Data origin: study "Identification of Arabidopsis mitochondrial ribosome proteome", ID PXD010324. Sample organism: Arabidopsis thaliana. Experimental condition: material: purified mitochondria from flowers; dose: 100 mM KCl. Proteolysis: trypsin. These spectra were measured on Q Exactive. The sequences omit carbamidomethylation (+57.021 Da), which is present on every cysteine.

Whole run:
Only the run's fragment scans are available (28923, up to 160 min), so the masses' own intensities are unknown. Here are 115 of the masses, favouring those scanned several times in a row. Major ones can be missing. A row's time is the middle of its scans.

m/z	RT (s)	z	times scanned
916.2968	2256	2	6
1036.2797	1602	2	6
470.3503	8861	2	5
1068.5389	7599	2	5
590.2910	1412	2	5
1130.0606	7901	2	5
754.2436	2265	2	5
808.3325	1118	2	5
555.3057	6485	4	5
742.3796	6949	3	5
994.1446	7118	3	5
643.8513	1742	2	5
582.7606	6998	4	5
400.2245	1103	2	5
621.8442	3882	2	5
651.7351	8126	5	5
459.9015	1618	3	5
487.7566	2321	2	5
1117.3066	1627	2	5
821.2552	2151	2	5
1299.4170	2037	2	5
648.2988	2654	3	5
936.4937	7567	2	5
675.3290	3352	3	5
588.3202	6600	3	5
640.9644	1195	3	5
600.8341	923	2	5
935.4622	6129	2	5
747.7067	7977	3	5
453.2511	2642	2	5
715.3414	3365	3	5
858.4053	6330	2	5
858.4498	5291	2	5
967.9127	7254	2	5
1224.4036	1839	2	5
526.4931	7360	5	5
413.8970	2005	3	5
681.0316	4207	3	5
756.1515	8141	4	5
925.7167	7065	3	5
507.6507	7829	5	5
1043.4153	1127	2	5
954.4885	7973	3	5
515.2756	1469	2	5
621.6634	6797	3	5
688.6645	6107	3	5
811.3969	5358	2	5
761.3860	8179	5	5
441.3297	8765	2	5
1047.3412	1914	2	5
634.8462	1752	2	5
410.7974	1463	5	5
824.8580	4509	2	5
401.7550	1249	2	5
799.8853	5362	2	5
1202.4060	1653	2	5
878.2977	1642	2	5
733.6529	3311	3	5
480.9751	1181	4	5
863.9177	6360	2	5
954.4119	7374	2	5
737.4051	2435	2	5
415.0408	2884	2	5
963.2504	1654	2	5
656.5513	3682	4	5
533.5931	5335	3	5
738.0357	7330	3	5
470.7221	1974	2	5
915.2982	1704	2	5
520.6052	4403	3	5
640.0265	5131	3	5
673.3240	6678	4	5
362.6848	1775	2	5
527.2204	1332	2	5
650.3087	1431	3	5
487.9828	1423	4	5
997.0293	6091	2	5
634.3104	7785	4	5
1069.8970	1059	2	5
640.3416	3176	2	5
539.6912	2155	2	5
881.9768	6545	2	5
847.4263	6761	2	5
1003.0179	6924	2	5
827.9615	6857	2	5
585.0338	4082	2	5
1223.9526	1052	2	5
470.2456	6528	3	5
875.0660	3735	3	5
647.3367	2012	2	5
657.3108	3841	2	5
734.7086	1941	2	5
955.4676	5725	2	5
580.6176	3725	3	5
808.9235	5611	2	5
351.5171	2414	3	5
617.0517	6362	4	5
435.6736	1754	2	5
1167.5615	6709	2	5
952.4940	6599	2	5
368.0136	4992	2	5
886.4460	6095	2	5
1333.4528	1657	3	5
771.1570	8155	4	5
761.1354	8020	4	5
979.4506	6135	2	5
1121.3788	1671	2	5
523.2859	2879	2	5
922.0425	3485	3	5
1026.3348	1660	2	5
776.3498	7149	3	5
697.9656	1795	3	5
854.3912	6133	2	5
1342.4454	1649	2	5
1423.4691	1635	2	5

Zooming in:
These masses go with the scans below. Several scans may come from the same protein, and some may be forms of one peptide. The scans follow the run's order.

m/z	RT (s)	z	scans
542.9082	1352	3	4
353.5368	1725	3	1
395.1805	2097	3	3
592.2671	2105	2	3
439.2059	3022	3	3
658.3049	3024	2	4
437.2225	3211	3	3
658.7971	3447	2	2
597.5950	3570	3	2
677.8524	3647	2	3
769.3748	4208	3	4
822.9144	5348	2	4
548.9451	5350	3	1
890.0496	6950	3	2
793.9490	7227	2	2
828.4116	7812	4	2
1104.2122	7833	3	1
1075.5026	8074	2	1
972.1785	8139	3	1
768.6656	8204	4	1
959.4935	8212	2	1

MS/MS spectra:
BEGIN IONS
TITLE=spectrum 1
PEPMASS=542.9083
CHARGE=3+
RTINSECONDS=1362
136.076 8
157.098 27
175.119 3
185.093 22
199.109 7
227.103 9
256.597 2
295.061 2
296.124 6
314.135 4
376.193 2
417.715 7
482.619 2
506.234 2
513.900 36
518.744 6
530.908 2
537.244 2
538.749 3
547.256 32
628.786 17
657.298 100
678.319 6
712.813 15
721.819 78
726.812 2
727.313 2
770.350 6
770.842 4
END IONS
Marked peaks: y13++ (657.298), y14++ (721.819), y15+++ (513.900), y11++ (547.256), a2 (157.098), b2 (185.093), y12++ (628.786), y14-H2O++ (712.813), internal PE (227.103), imm. Y (136.076), y8++ (417.715), internal PE-CO (199.109), y15++ (770.350), y10++ (518.744), b3-H2O (296.124), y7 (678.319), b3 (314.135), y1 (175.119), y11-NH3++ (538.749), b15++ M+1 (727.313), b15++ (726.812), y4 (376.193)
Candidate peptides:
#1 SPEGYGSDRSSQSGGR | 99%

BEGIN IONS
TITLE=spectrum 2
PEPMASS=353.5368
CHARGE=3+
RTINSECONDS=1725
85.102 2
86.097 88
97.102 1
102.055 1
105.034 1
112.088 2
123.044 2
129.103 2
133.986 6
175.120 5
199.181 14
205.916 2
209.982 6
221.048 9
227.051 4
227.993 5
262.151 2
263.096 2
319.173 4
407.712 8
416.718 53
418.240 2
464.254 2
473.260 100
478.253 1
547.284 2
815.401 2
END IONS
Marked peaks: y8++ (473.260), imm. L/I (86.097), y7++ (416.718), a2 (199.181), y7-H2O++ (407.712), y1 (175.120), y3 (319.173), y4 (418.240), y7-NH3 (815.401), imm. R-NH3 (112.088), y8-H2O++ (464.254), y5 (547.284), y2 (262.151), imm. E (102.055)
Candidate peptides:
#1 IIEREVGSR | 99%

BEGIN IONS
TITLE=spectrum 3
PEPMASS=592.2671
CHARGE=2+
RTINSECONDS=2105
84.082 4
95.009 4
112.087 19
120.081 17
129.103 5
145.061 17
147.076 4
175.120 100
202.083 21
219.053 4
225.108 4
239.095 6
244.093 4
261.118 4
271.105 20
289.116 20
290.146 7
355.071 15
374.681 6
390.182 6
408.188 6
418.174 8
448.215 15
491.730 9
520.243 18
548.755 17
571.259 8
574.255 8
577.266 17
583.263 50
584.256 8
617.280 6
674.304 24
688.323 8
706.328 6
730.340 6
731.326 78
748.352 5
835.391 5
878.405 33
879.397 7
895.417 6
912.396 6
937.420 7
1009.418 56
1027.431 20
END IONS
Marked peaks: y1 (175.120), y7-NH3 (731.326), b11 (1009.418), p-H2O++ (583.263), y8-NH3 (878.405), y6-NH3 (674.304), b3 (202.083), b4-H2O (271.105), b4 (289.116), imm. R-NH3 (112.087), y10++ (520.243), b2 (145.061), y11++ (548.755), imm. F (120.081), y8++ (448.215), y9++ (491.730), b5-H2O (418.174), y2 (290.146), y5-NH3 (617.280), y7-H2O (730.340), y8 (895.417), y7++ (374.681), y7 (748.352), a4 (261.118)
Candidate peptides:
#1 SGGSFGGGMRDR | 99%

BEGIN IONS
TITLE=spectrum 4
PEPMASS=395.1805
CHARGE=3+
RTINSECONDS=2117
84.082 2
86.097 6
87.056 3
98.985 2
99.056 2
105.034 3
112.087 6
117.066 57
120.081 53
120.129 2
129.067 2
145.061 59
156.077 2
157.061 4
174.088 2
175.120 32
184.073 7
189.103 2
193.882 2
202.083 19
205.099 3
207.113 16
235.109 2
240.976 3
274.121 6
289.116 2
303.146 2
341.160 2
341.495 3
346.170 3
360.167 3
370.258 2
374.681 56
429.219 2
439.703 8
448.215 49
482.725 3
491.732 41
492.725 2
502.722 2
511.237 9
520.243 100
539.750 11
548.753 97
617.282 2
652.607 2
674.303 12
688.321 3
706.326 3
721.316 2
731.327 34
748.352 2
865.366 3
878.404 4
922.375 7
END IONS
The same neutral mass as scan 3, in a different charge state and at about the same time. Shared peaks include that scan's b4, y1, y7, y7++, y8++, y9++, y10++ and y11++.
Marked peaks: y10++ (520.243), y11++ (548.753), b2 (145.061), a2 (117.066), y7++ (374.681), imm. F (120.081), y8++ (448.215), y9++ (491.732), y7-NH3 (731.327), y1 (175.120), b3 (202.083), internal SF-CO (207.113), y6-NH3 (674.303), y11-H2O++ (539.750), y10-H2O++ (511.237), y8-NH3++ (439.703), b3-H2O (184.073), imm. R-NH3 (112.087), y8-NH3 (878.404), y9-H2O++ (482.725), y6++ (346.170), internal FG (205.099), internal SF (235.109), y5-NH3 (617.282), a3 (174.088), y7 (748.352), y3-NH3 (429.219), b4 (289.116)
Candidate peptides:
#1 SGGSFGGGMRDR | 99%

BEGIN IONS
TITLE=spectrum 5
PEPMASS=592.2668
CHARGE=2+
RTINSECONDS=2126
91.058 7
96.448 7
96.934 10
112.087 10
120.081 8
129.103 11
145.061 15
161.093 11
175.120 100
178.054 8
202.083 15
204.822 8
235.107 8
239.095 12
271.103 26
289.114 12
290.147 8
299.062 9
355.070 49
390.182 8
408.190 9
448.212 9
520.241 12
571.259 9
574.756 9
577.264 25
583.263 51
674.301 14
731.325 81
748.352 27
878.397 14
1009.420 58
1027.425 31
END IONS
The same precursor as scan 3 and at about the same time. Shared peaks include that scan's b3, b4, b11, y1, y2, y7, y8++ and y10++.
Marked peaks: y1 (175.120), y7-NH3 (731.325), b11 (1009.420), p-H2O++ (583.263), y7 (748.352), b4-H2O (271.103), b2 (145.061), b3 (202.083), y8-NH3 (878.397), y6-NH3 (674.301), b4 (289.114), y10++ (520.241), imm. R-NH3 (112.087), y8++ (448.212), internal SF (235.107), y2 (290.147), imm. F (120.081)
Candidate peptides:
#1 SGGSFGGGMRDR | 99%

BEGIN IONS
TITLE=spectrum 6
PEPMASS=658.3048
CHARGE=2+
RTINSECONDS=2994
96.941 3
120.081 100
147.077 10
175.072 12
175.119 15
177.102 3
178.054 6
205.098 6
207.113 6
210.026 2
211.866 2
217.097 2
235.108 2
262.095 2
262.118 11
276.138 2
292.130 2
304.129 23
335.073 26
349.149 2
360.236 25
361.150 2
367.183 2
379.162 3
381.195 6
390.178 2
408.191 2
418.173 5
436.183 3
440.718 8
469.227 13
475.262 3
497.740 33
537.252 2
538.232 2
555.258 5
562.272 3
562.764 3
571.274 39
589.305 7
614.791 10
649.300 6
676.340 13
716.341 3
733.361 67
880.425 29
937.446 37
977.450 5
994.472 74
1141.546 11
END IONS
Marked peaks: imm. F (120.081), y10 (994.472), y7 (733.361), y11++ (571.274), y9 (937.446), y10++ (497.740), y8 (880.425), y3 (360.236), b3-H2O (304.129), y1 (175.119), y6 (676.340), y9++ (469.227), b2 (175.072), internal FGG (262.118), y11 (1141.546), a2 (147.077), y12++ (614.791), y8++ (440.718), y5 (589.305), internal SF-CO (207.113), p-H2O++ (649.300), internal FG (205.098), b5-H2O (418.173), y10-NH3 (977.450), b4 (379.162), b5 (436.183), y11-H2O++ (562.272), y4 (475.262), internal FG-CO (177.102), y11-NH3++ (562.764), b4-H2O (361.150), y7++ (367.183), internal SFG (292.130), internal SFGG (349.149), internal SF-H2O (217.097), a5 (408.191), internal SF (235.108)
Candidate peptides:
#1 SSFGGFGSNDGKR | 99%

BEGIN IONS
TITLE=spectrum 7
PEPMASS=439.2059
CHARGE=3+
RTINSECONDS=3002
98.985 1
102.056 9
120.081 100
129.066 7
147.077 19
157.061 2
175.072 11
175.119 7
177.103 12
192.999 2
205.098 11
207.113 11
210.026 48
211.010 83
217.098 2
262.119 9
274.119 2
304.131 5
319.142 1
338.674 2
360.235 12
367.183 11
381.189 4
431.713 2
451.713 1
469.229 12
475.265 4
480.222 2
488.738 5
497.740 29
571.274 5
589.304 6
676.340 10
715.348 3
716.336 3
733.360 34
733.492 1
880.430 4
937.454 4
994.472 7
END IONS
Same neutral mass as scan 6, in a different charge state and at about the same time. Shared peaks include scan 6's y7, y7++, y8, y9, y9++, y10, y10++ and y11++.
Marked peaks: imm. F (120.081), y7 (733.360), y10++ (497.740), a2 (147.077), internal FG-CO (177.103), y3 (360.235), y9++ (469.229), y7++ (367.183), b2 (175.072), internal FG (205.098), y6 (676.340), internal FGG (262.119), y10 (994.472), y1 (175.119), y5 (589.304), y10-H2O++ (488.738), y11++ (571.274), b3-H2O (304.131), y9 (937.454), y4 (475.265), y8 (880.430), y7-NH3 (716.336), y7-H2O (715.348), y6++ (338.674), b2-H2O (157.061), y8-H2O++ (431.713), internal GGFG (319.142)
Candidate peptides:
#1 SSFGGFGSNDGKR | 99%

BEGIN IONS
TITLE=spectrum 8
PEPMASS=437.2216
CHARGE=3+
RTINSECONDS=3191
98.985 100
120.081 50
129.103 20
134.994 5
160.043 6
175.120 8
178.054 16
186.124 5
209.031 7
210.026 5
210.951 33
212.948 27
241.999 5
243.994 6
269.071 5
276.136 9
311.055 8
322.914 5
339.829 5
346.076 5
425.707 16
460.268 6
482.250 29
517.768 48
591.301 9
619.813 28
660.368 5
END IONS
Marked peaks: imm. F (120.081), y9++ (517.768), y8++ (482.250), y11++ (619.813), y7++ (425.707), y10++ (591.301), b3 (276.136), y1 (175.120), y3 (460.268)
Candidate peptides:
#1 AGFAISESSERR | 99%

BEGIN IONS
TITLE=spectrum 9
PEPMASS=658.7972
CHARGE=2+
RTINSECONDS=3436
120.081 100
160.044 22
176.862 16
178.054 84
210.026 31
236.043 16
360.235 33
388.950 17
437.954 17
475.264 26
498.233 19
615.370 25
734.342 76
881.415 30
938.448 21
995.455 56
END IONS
Against scan 7, this peptide measures about 0.98 Da heavier. Recurring here: scan 7's y3 and y4. Moved by the same mass, divided by the ion's charge: that scan's y7 to 734.342, y8 to 881.415, y9 to 938.448, y10 to 995.455, y10++ to 498.233.
Marked peaks: imm. F (120.081), y7 (734.342), y10 (995.455), y3 (360.235), y8 (881.415), y4 (475.264), y9 (938.448), y10++ (498.233)
Candidate peptides:
#1 SSFGGFGSN(+0.98)DGKR | 98%

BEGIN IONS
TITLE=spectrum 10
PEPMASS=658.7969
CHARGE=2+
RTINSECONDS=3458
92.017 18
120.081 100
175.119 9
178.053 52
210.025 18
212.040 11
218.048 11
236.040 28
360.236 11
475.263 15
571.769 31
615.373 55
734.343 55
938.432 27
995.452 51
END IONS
The same precursor as scan 9 and at about the same time. Shared peaks include scan 9's y3, y4, y7, y9 and y10.
Marked peaks: imm. F (120.081), y7 (734.343), y10 (995.452), y11++ (571.769), y9 (938.432), y4 (475.263), y3 (360.236), y1 (175.119)
Candidate peptides:
#1 SSFGGFGSN(+0.98)DGKR | 98%

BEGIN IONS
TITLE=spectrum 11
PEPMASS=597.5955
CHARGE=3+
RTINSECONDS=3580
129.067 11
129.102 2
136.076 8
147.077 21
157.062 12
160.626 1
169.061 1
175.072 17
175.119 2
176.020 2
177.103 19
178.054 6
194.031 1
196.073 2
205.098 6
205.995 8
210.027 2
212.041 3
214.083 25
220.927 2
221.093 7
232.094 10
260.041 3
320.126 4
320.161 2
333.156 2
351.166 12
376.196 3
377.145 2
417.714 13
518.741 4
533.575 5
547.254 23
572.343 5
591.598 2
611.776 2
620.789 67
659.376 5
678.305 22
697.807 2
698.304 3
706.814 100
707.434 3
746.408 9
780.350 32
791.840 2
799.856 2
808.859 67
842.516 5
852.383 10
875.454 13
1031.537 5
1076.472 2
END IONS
Marked peaks: y14++ (706.814), y12++ (620.789), y16++ (808.859), y15++ (780.350), b3-H2O (214.083), y11++ (547.254), a2 (147.077), internal GF-CO (177.103), b2 (175.072), y8++ (417.714), b2-H2O (157.062), y17++ (852.383), b3 (232.094), internal GF (205.098), y10++ (518.741), internal FGD (320.126), y14-NH3++ (698.304), y4 (376.196), p-H2O+++ (591.598), y11-NH3 (1076.472), y12-H2O++ (611.776), y16-H2O++ (799.856), y14-H2O++ (697.807), internal GFGD (377.145), y1 (175.119)
Candidate peptides:
#1 SSGFGDFGSDRSSQSGGR | 99%

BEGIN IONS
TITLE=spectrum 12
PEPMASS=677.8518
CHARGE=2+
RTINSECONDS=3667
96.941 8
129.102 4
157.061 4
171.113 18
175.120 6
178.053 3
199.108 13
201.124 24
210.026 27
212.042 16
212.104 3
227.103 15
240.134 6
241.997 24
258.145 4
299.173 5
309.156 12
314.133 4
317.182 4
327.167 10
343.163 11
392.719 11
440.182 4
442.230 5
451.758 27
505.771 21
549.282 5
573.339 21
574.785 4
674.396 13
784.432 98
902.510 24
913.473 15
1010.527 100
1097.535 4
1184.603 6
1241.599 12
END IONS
Marked peaks: y9 (1010.527), y7 (784.432), y5 (573.339), y9++ (505.771), b2 (171.113), internal PE (227.103), y8 (913.473), internal PE-CO (199.108), y12 (1241.599), internal PNP (309.156), y7++ (392.719), b4-H2O (327.167), y11 (1184.603), y1 (175.120), b3-H2O (240.134), y10++ (549.282), b5 (442.230), b3 (258.145), internal SPE (314.133), internal PN (212.104)
Candidate peptides:
#1 IGSSPEPNPSTLR | 99%

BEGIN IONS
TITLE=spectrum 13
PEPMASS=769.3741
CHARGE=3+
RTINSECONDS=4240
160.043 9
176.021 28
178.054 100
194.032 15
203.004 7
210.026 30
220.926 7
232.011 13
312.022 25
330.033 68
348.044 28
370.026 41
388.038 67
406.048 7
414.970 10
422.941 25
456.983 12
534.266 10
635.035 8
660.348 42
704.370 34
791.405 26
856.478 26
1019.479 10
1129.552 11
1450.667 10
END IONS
Marked peaks: b5 (660.348), y7 (704.370), b7 (856.478), y8 (791.405), b10 (1129.552), y10 (1019.479), y15 (1450.667), y5 (534.266)
Candidate peptides:
#1 FREQVPVSGESANNSGLSNTGR | 90%

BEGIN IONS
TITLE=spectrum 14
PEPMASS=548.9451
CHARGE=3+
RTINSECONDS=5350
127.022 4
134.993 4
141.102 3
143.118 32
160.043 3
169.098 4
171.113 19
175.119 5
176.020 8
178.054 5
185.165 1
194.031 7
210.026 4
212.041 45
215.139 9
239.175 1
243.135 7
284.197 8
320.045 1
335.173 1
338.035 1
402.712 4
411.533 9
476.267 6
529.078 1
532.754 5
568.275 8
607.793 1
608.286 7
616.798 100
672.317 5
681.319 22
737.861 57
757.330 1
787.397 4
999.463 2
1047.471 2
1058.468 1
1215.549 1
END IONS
Marked peaks: y11++ (616.798), y13++ (737.861), a2 (143.118), y12++ (681.319), b2 (171.113), internal LE-CO (215.139), y10++ (568.275), b3 (284.197), y11-NH3++ (608.286), internal LE (243.135), y4 (476.267), y12-H2O++ (672.317), y9++ (532.754), y1 (175.119), internal PA (169.098), y7++ (402.712), y14++ (787.397), internal PA-CO (141.102), y9-NH3 (1047.471), y11-H2O++ (607.793)
Candidate peptides:
#1 AVLEPAMEGRDMIGR | 99%

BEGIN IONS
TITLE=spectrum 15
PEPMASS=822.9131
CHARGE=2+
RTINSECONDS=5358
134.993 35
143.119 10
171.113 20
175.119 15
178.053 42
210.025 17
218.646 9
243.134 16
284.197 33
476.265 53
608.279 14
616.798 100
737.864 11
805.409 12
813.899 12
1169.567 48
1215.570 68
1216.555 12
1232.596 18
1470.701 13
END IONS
Same neutral mass as scan 14, in a different charge state and at about the same time. The peaks in common include scan 14's b2, b3, y1, y4, y11++ and y13++.
Marked peaks: y11++ (616.798), y11-NH3 (1215.570), y4 (476.265), b11 (1169.567), b3 (284.197), b2 (171.113), y11 (1232.596), internal LE (243.134), y1 (175.119), b14 (1470.701), y13++ (737.864), a2 (143.119)
Candidate peptides:
#1 AVLEPAMEGRDMIGR | 90%

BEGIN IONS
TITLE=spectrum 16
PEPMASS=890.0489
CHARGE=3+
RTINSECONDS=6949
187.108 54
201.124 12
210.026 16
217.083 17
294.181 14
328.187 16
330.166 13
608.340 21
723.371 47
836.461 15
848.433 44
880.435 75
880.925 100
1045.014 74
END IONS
Marked peaks: nothing assigned
Candidate peptides: unknown

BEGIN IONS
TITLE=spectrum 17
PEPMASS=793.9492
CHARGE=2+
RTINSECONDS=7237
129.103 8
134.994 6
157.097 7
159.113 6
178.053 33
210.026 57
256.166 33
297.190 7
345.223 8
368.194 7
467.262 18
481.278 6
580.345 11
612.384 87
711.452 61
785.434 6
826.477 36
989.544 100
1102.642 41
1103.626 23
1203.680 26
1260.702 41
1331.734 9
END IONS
Marked peaks: y9 (989.544), y6 (612.384), y7 (711.452), y12 (1260.702), y8 (826.477), b3 (256.166), y11 (1203.680), b6-H2O (467.262), b7-H2O (580.345), y13 (1331.734), y3 (345.223), a2 (129.103), b2 (157.097), p-NH3++ (785.434)
Candidate peptides:
#1 VGVAGTIYDVPGIVAR | 99%

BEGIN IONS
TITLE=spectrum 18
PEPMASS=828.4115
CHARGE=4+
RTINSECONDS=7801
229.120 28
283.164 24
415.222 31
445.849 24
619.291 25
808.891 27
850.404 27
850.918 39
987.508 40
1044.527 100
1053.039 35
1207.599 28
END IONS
Marked peaks: y10 (1044.527), y9 (987.508), b15-NH3++ (850.918), y7++ (415.222), internal VE (229.120), y11 (1207.599), b15-H2O++ (850.404), b14++ (808.891), y5 (619.291)
Candidate peptides:
#1 QVEKEFRESAPSLDTICLYGGTPIGQQMR | 60%

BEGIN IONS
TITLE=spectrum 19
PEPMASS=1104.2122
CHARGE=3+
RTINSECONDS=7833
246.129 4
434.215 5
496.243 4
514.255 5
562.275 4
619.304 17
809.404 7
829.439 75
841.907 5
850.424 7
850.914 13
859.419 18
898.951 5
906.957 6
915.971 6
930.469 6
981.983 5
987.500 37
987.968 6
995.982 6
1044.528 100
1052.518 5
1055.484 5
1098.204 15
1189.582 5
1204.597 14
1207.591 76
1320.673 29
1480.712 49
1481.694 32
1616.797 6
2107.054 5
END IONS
Marked peaks: y10 (1044.528), y11 (1207.591), y7 (829.439), y13 (1480.712), y9 (987.500), y12 (1320.673), b15++ (859.419), y5 (619.304), p-H2O+++ (1098.204), b10 (1204.597), b15-NH3++ (850.914), b15-H2O++ (850.424), b16++ (915.971), b16-H2O++ (906.957), b17++ (995.982), y8 (930.469), b14 (1616.797), b18++ (1052.518), y19 (2107.054), y11-H2O (1189.582), y10-NH3++ (514.255), y3 (434.215), y4 (562.275)
Candidate peptides:
#1 QVEKEFRESAPSLDTICLYGGTPIGQQMR | 90%

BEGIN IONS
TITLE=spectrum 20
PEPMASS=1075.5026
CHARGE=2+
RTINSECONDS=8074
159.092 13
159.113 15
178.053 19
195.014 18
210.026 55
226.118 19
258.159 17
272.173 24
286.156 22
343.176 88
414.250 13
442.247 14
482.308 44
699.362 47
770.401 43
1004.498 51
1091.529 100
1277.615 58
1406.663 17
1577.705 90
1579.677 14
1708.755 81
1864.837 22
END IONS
Marked peaks: y10 (1091.529), y14 (1577.705), b3 (343.176), y15 (1708.755), y11 (1277.615), y9 (1004.498), y6 (699.362), y4 (482.308), y7 (770.401), y2 (272.173), b2 (286.156), y17 (1864.837), a2 (258.159), b4 (442.247), a4 (414.250), imm. W (159.092)
Candidate peptides:
#1 VWGVMGDQWSSFAGCPLPR | 99%

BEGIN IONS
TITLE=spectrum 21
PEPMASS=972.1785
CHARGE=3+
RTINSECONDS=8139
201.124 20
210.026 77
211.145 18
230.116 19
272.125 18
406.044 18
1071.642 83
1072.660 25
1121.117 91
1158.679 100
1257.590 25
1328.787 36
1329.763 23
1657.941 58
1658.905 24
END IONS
Marked peaks: y11 (1158.679), y23++ (1121.117), y10 (1071.642), y16 (1657.941), y13 (1328.787), b14 (1257.590), internal IS (201.124), b3 (272.125)
Candidate peptides:
#1 VGDSESVGGDGLAISELGISPEIVKALSSK | 60%

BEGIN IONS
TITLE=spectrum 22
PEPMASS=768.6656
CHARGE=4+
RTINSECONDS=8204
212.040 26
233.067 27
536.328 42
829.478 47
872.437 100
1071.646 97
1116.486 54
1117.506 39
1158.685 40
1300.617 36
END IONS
Marked peaks: y10 (1071.646), b12 (1116.486), y16++ (829.478), y10++ (536.328), y11 (1158.685), b14 (1300.617)
Candidate peptides:
#1 RVGDSESVGGDGLAISELGISPEIVKALSSK via the M+1 peak | 60%

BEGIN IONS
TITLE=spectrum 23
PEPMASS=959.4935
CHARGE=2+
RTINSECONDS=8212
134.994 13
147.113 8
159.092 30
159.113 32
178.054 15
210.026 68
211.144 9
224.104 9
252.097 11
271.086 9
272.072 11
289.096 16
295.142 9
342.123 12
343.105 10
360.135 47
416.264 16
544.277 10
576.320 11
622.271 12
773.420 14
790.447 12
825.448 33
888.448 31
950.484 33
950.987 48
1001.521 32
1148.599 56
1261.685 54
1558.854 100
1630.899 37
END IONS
Marked peaks: y14 (1558.854), y10 (1148.599), y11 (1261.685), p-NH3++ (950.987), b3 (360.135), p-H2O++ (950.484), y9 (1001.521), y8 (888.448), y4 (416.264), b2 (289.096), y7 (773.420), b3-H2O (342.123), b2-NH3 (272.072), b3-NH3 (343.105), b2-H2O (271.086)
Candidate peptides:
#1 QCAPSIIFIDEIDAIGR | 99%

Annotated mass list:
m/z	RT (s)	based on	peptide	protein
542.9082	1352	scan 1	SPEGYGSDRSSQSGGR	RH53
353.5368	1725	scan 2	IIEREVGSR	RH53
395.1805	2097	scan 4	SGGSFGGGMRDR	RH53
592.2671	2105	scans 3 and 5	SGGSFGGGMRDR	RH53
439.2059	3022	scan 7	SSFGGFGSNDGKR	RH53 (or a close relative)
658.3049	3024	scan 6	SSFGGFGSNDGKR	RH53 (or a close relative)
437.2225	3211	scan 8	AGFAISESSERR	RH53
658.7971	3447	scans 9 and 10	SSFGGFGSN(+0.98)DGKR	RH53 (or a close relative)
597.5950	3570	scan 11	SSGFGDFGSDRSSQSGGR	RH53
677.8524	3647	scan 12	IGSSPEPNPSTLR	NFD3
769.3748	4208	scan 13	FREQVPVSGESANNSGLSNTGR	NFD3
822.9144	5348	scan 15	AVLEPAMEGRDMIGR	RH53 (or a close relative)
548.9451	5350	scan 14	AVLEPAMEGRDMIGR	RH53 (or a close relative)
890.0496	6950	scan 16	unknown	-
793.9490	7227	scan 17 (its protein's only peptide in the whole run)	VGVAGTIYDVPGIVAR	RPS7 (rests on one peptide)
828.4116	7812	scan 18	QVEKEFRESAPSLDTICLYGGTPIGQQMR (uncertain)	RH53 (or a close relative), if the peptide is right
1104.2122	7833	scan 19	QVEKEFRESAPSLDTICLYGGTPIGQQMR	RH53 (or a close relative)
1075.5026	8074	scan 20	VWGVMGDQWSSFAGCPLPR	a variant or close relative of Uncharacterized protein (A0A178UIR5)
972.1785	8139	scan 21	VGDSESVGGDGLAISELGISPEIVKALSSK (uncertain)	RH53, if the peptide is right
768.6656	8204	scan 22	RVGDSESVGGDGLAISELGISPEIVKALSSK via the M+1 peak (uncertain)	RH53, if the peptide is right
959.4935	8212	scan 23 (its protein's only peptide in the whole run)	QCAPSIIFIDEIDAIGR	FTSH10 (rests on one peptide)

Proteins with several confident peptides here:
- Scans 1, 2, 3, 4, 5, 6, 7, 8, 9, 10, 11, 14, 15 and 19: 8 peptides of DEAD-box ATP-dependent RNA helicase 53, mitochondrial (RH53, Q9LUW5). These scans cover residues 81-92, 133-147, 193-221, 462-470, 494-505, 553-568 and 584-614 of its 616 residues. 3 of the peptides could also come from a close relative. Scans 18, 21 and 22 may belong here too.
- Scans 12 and 13: 2 peptides of Small ribosomal subunit protein uS11m (NFD3, Q8VZT8). These scans cover residues 41-75 of its 314 residues.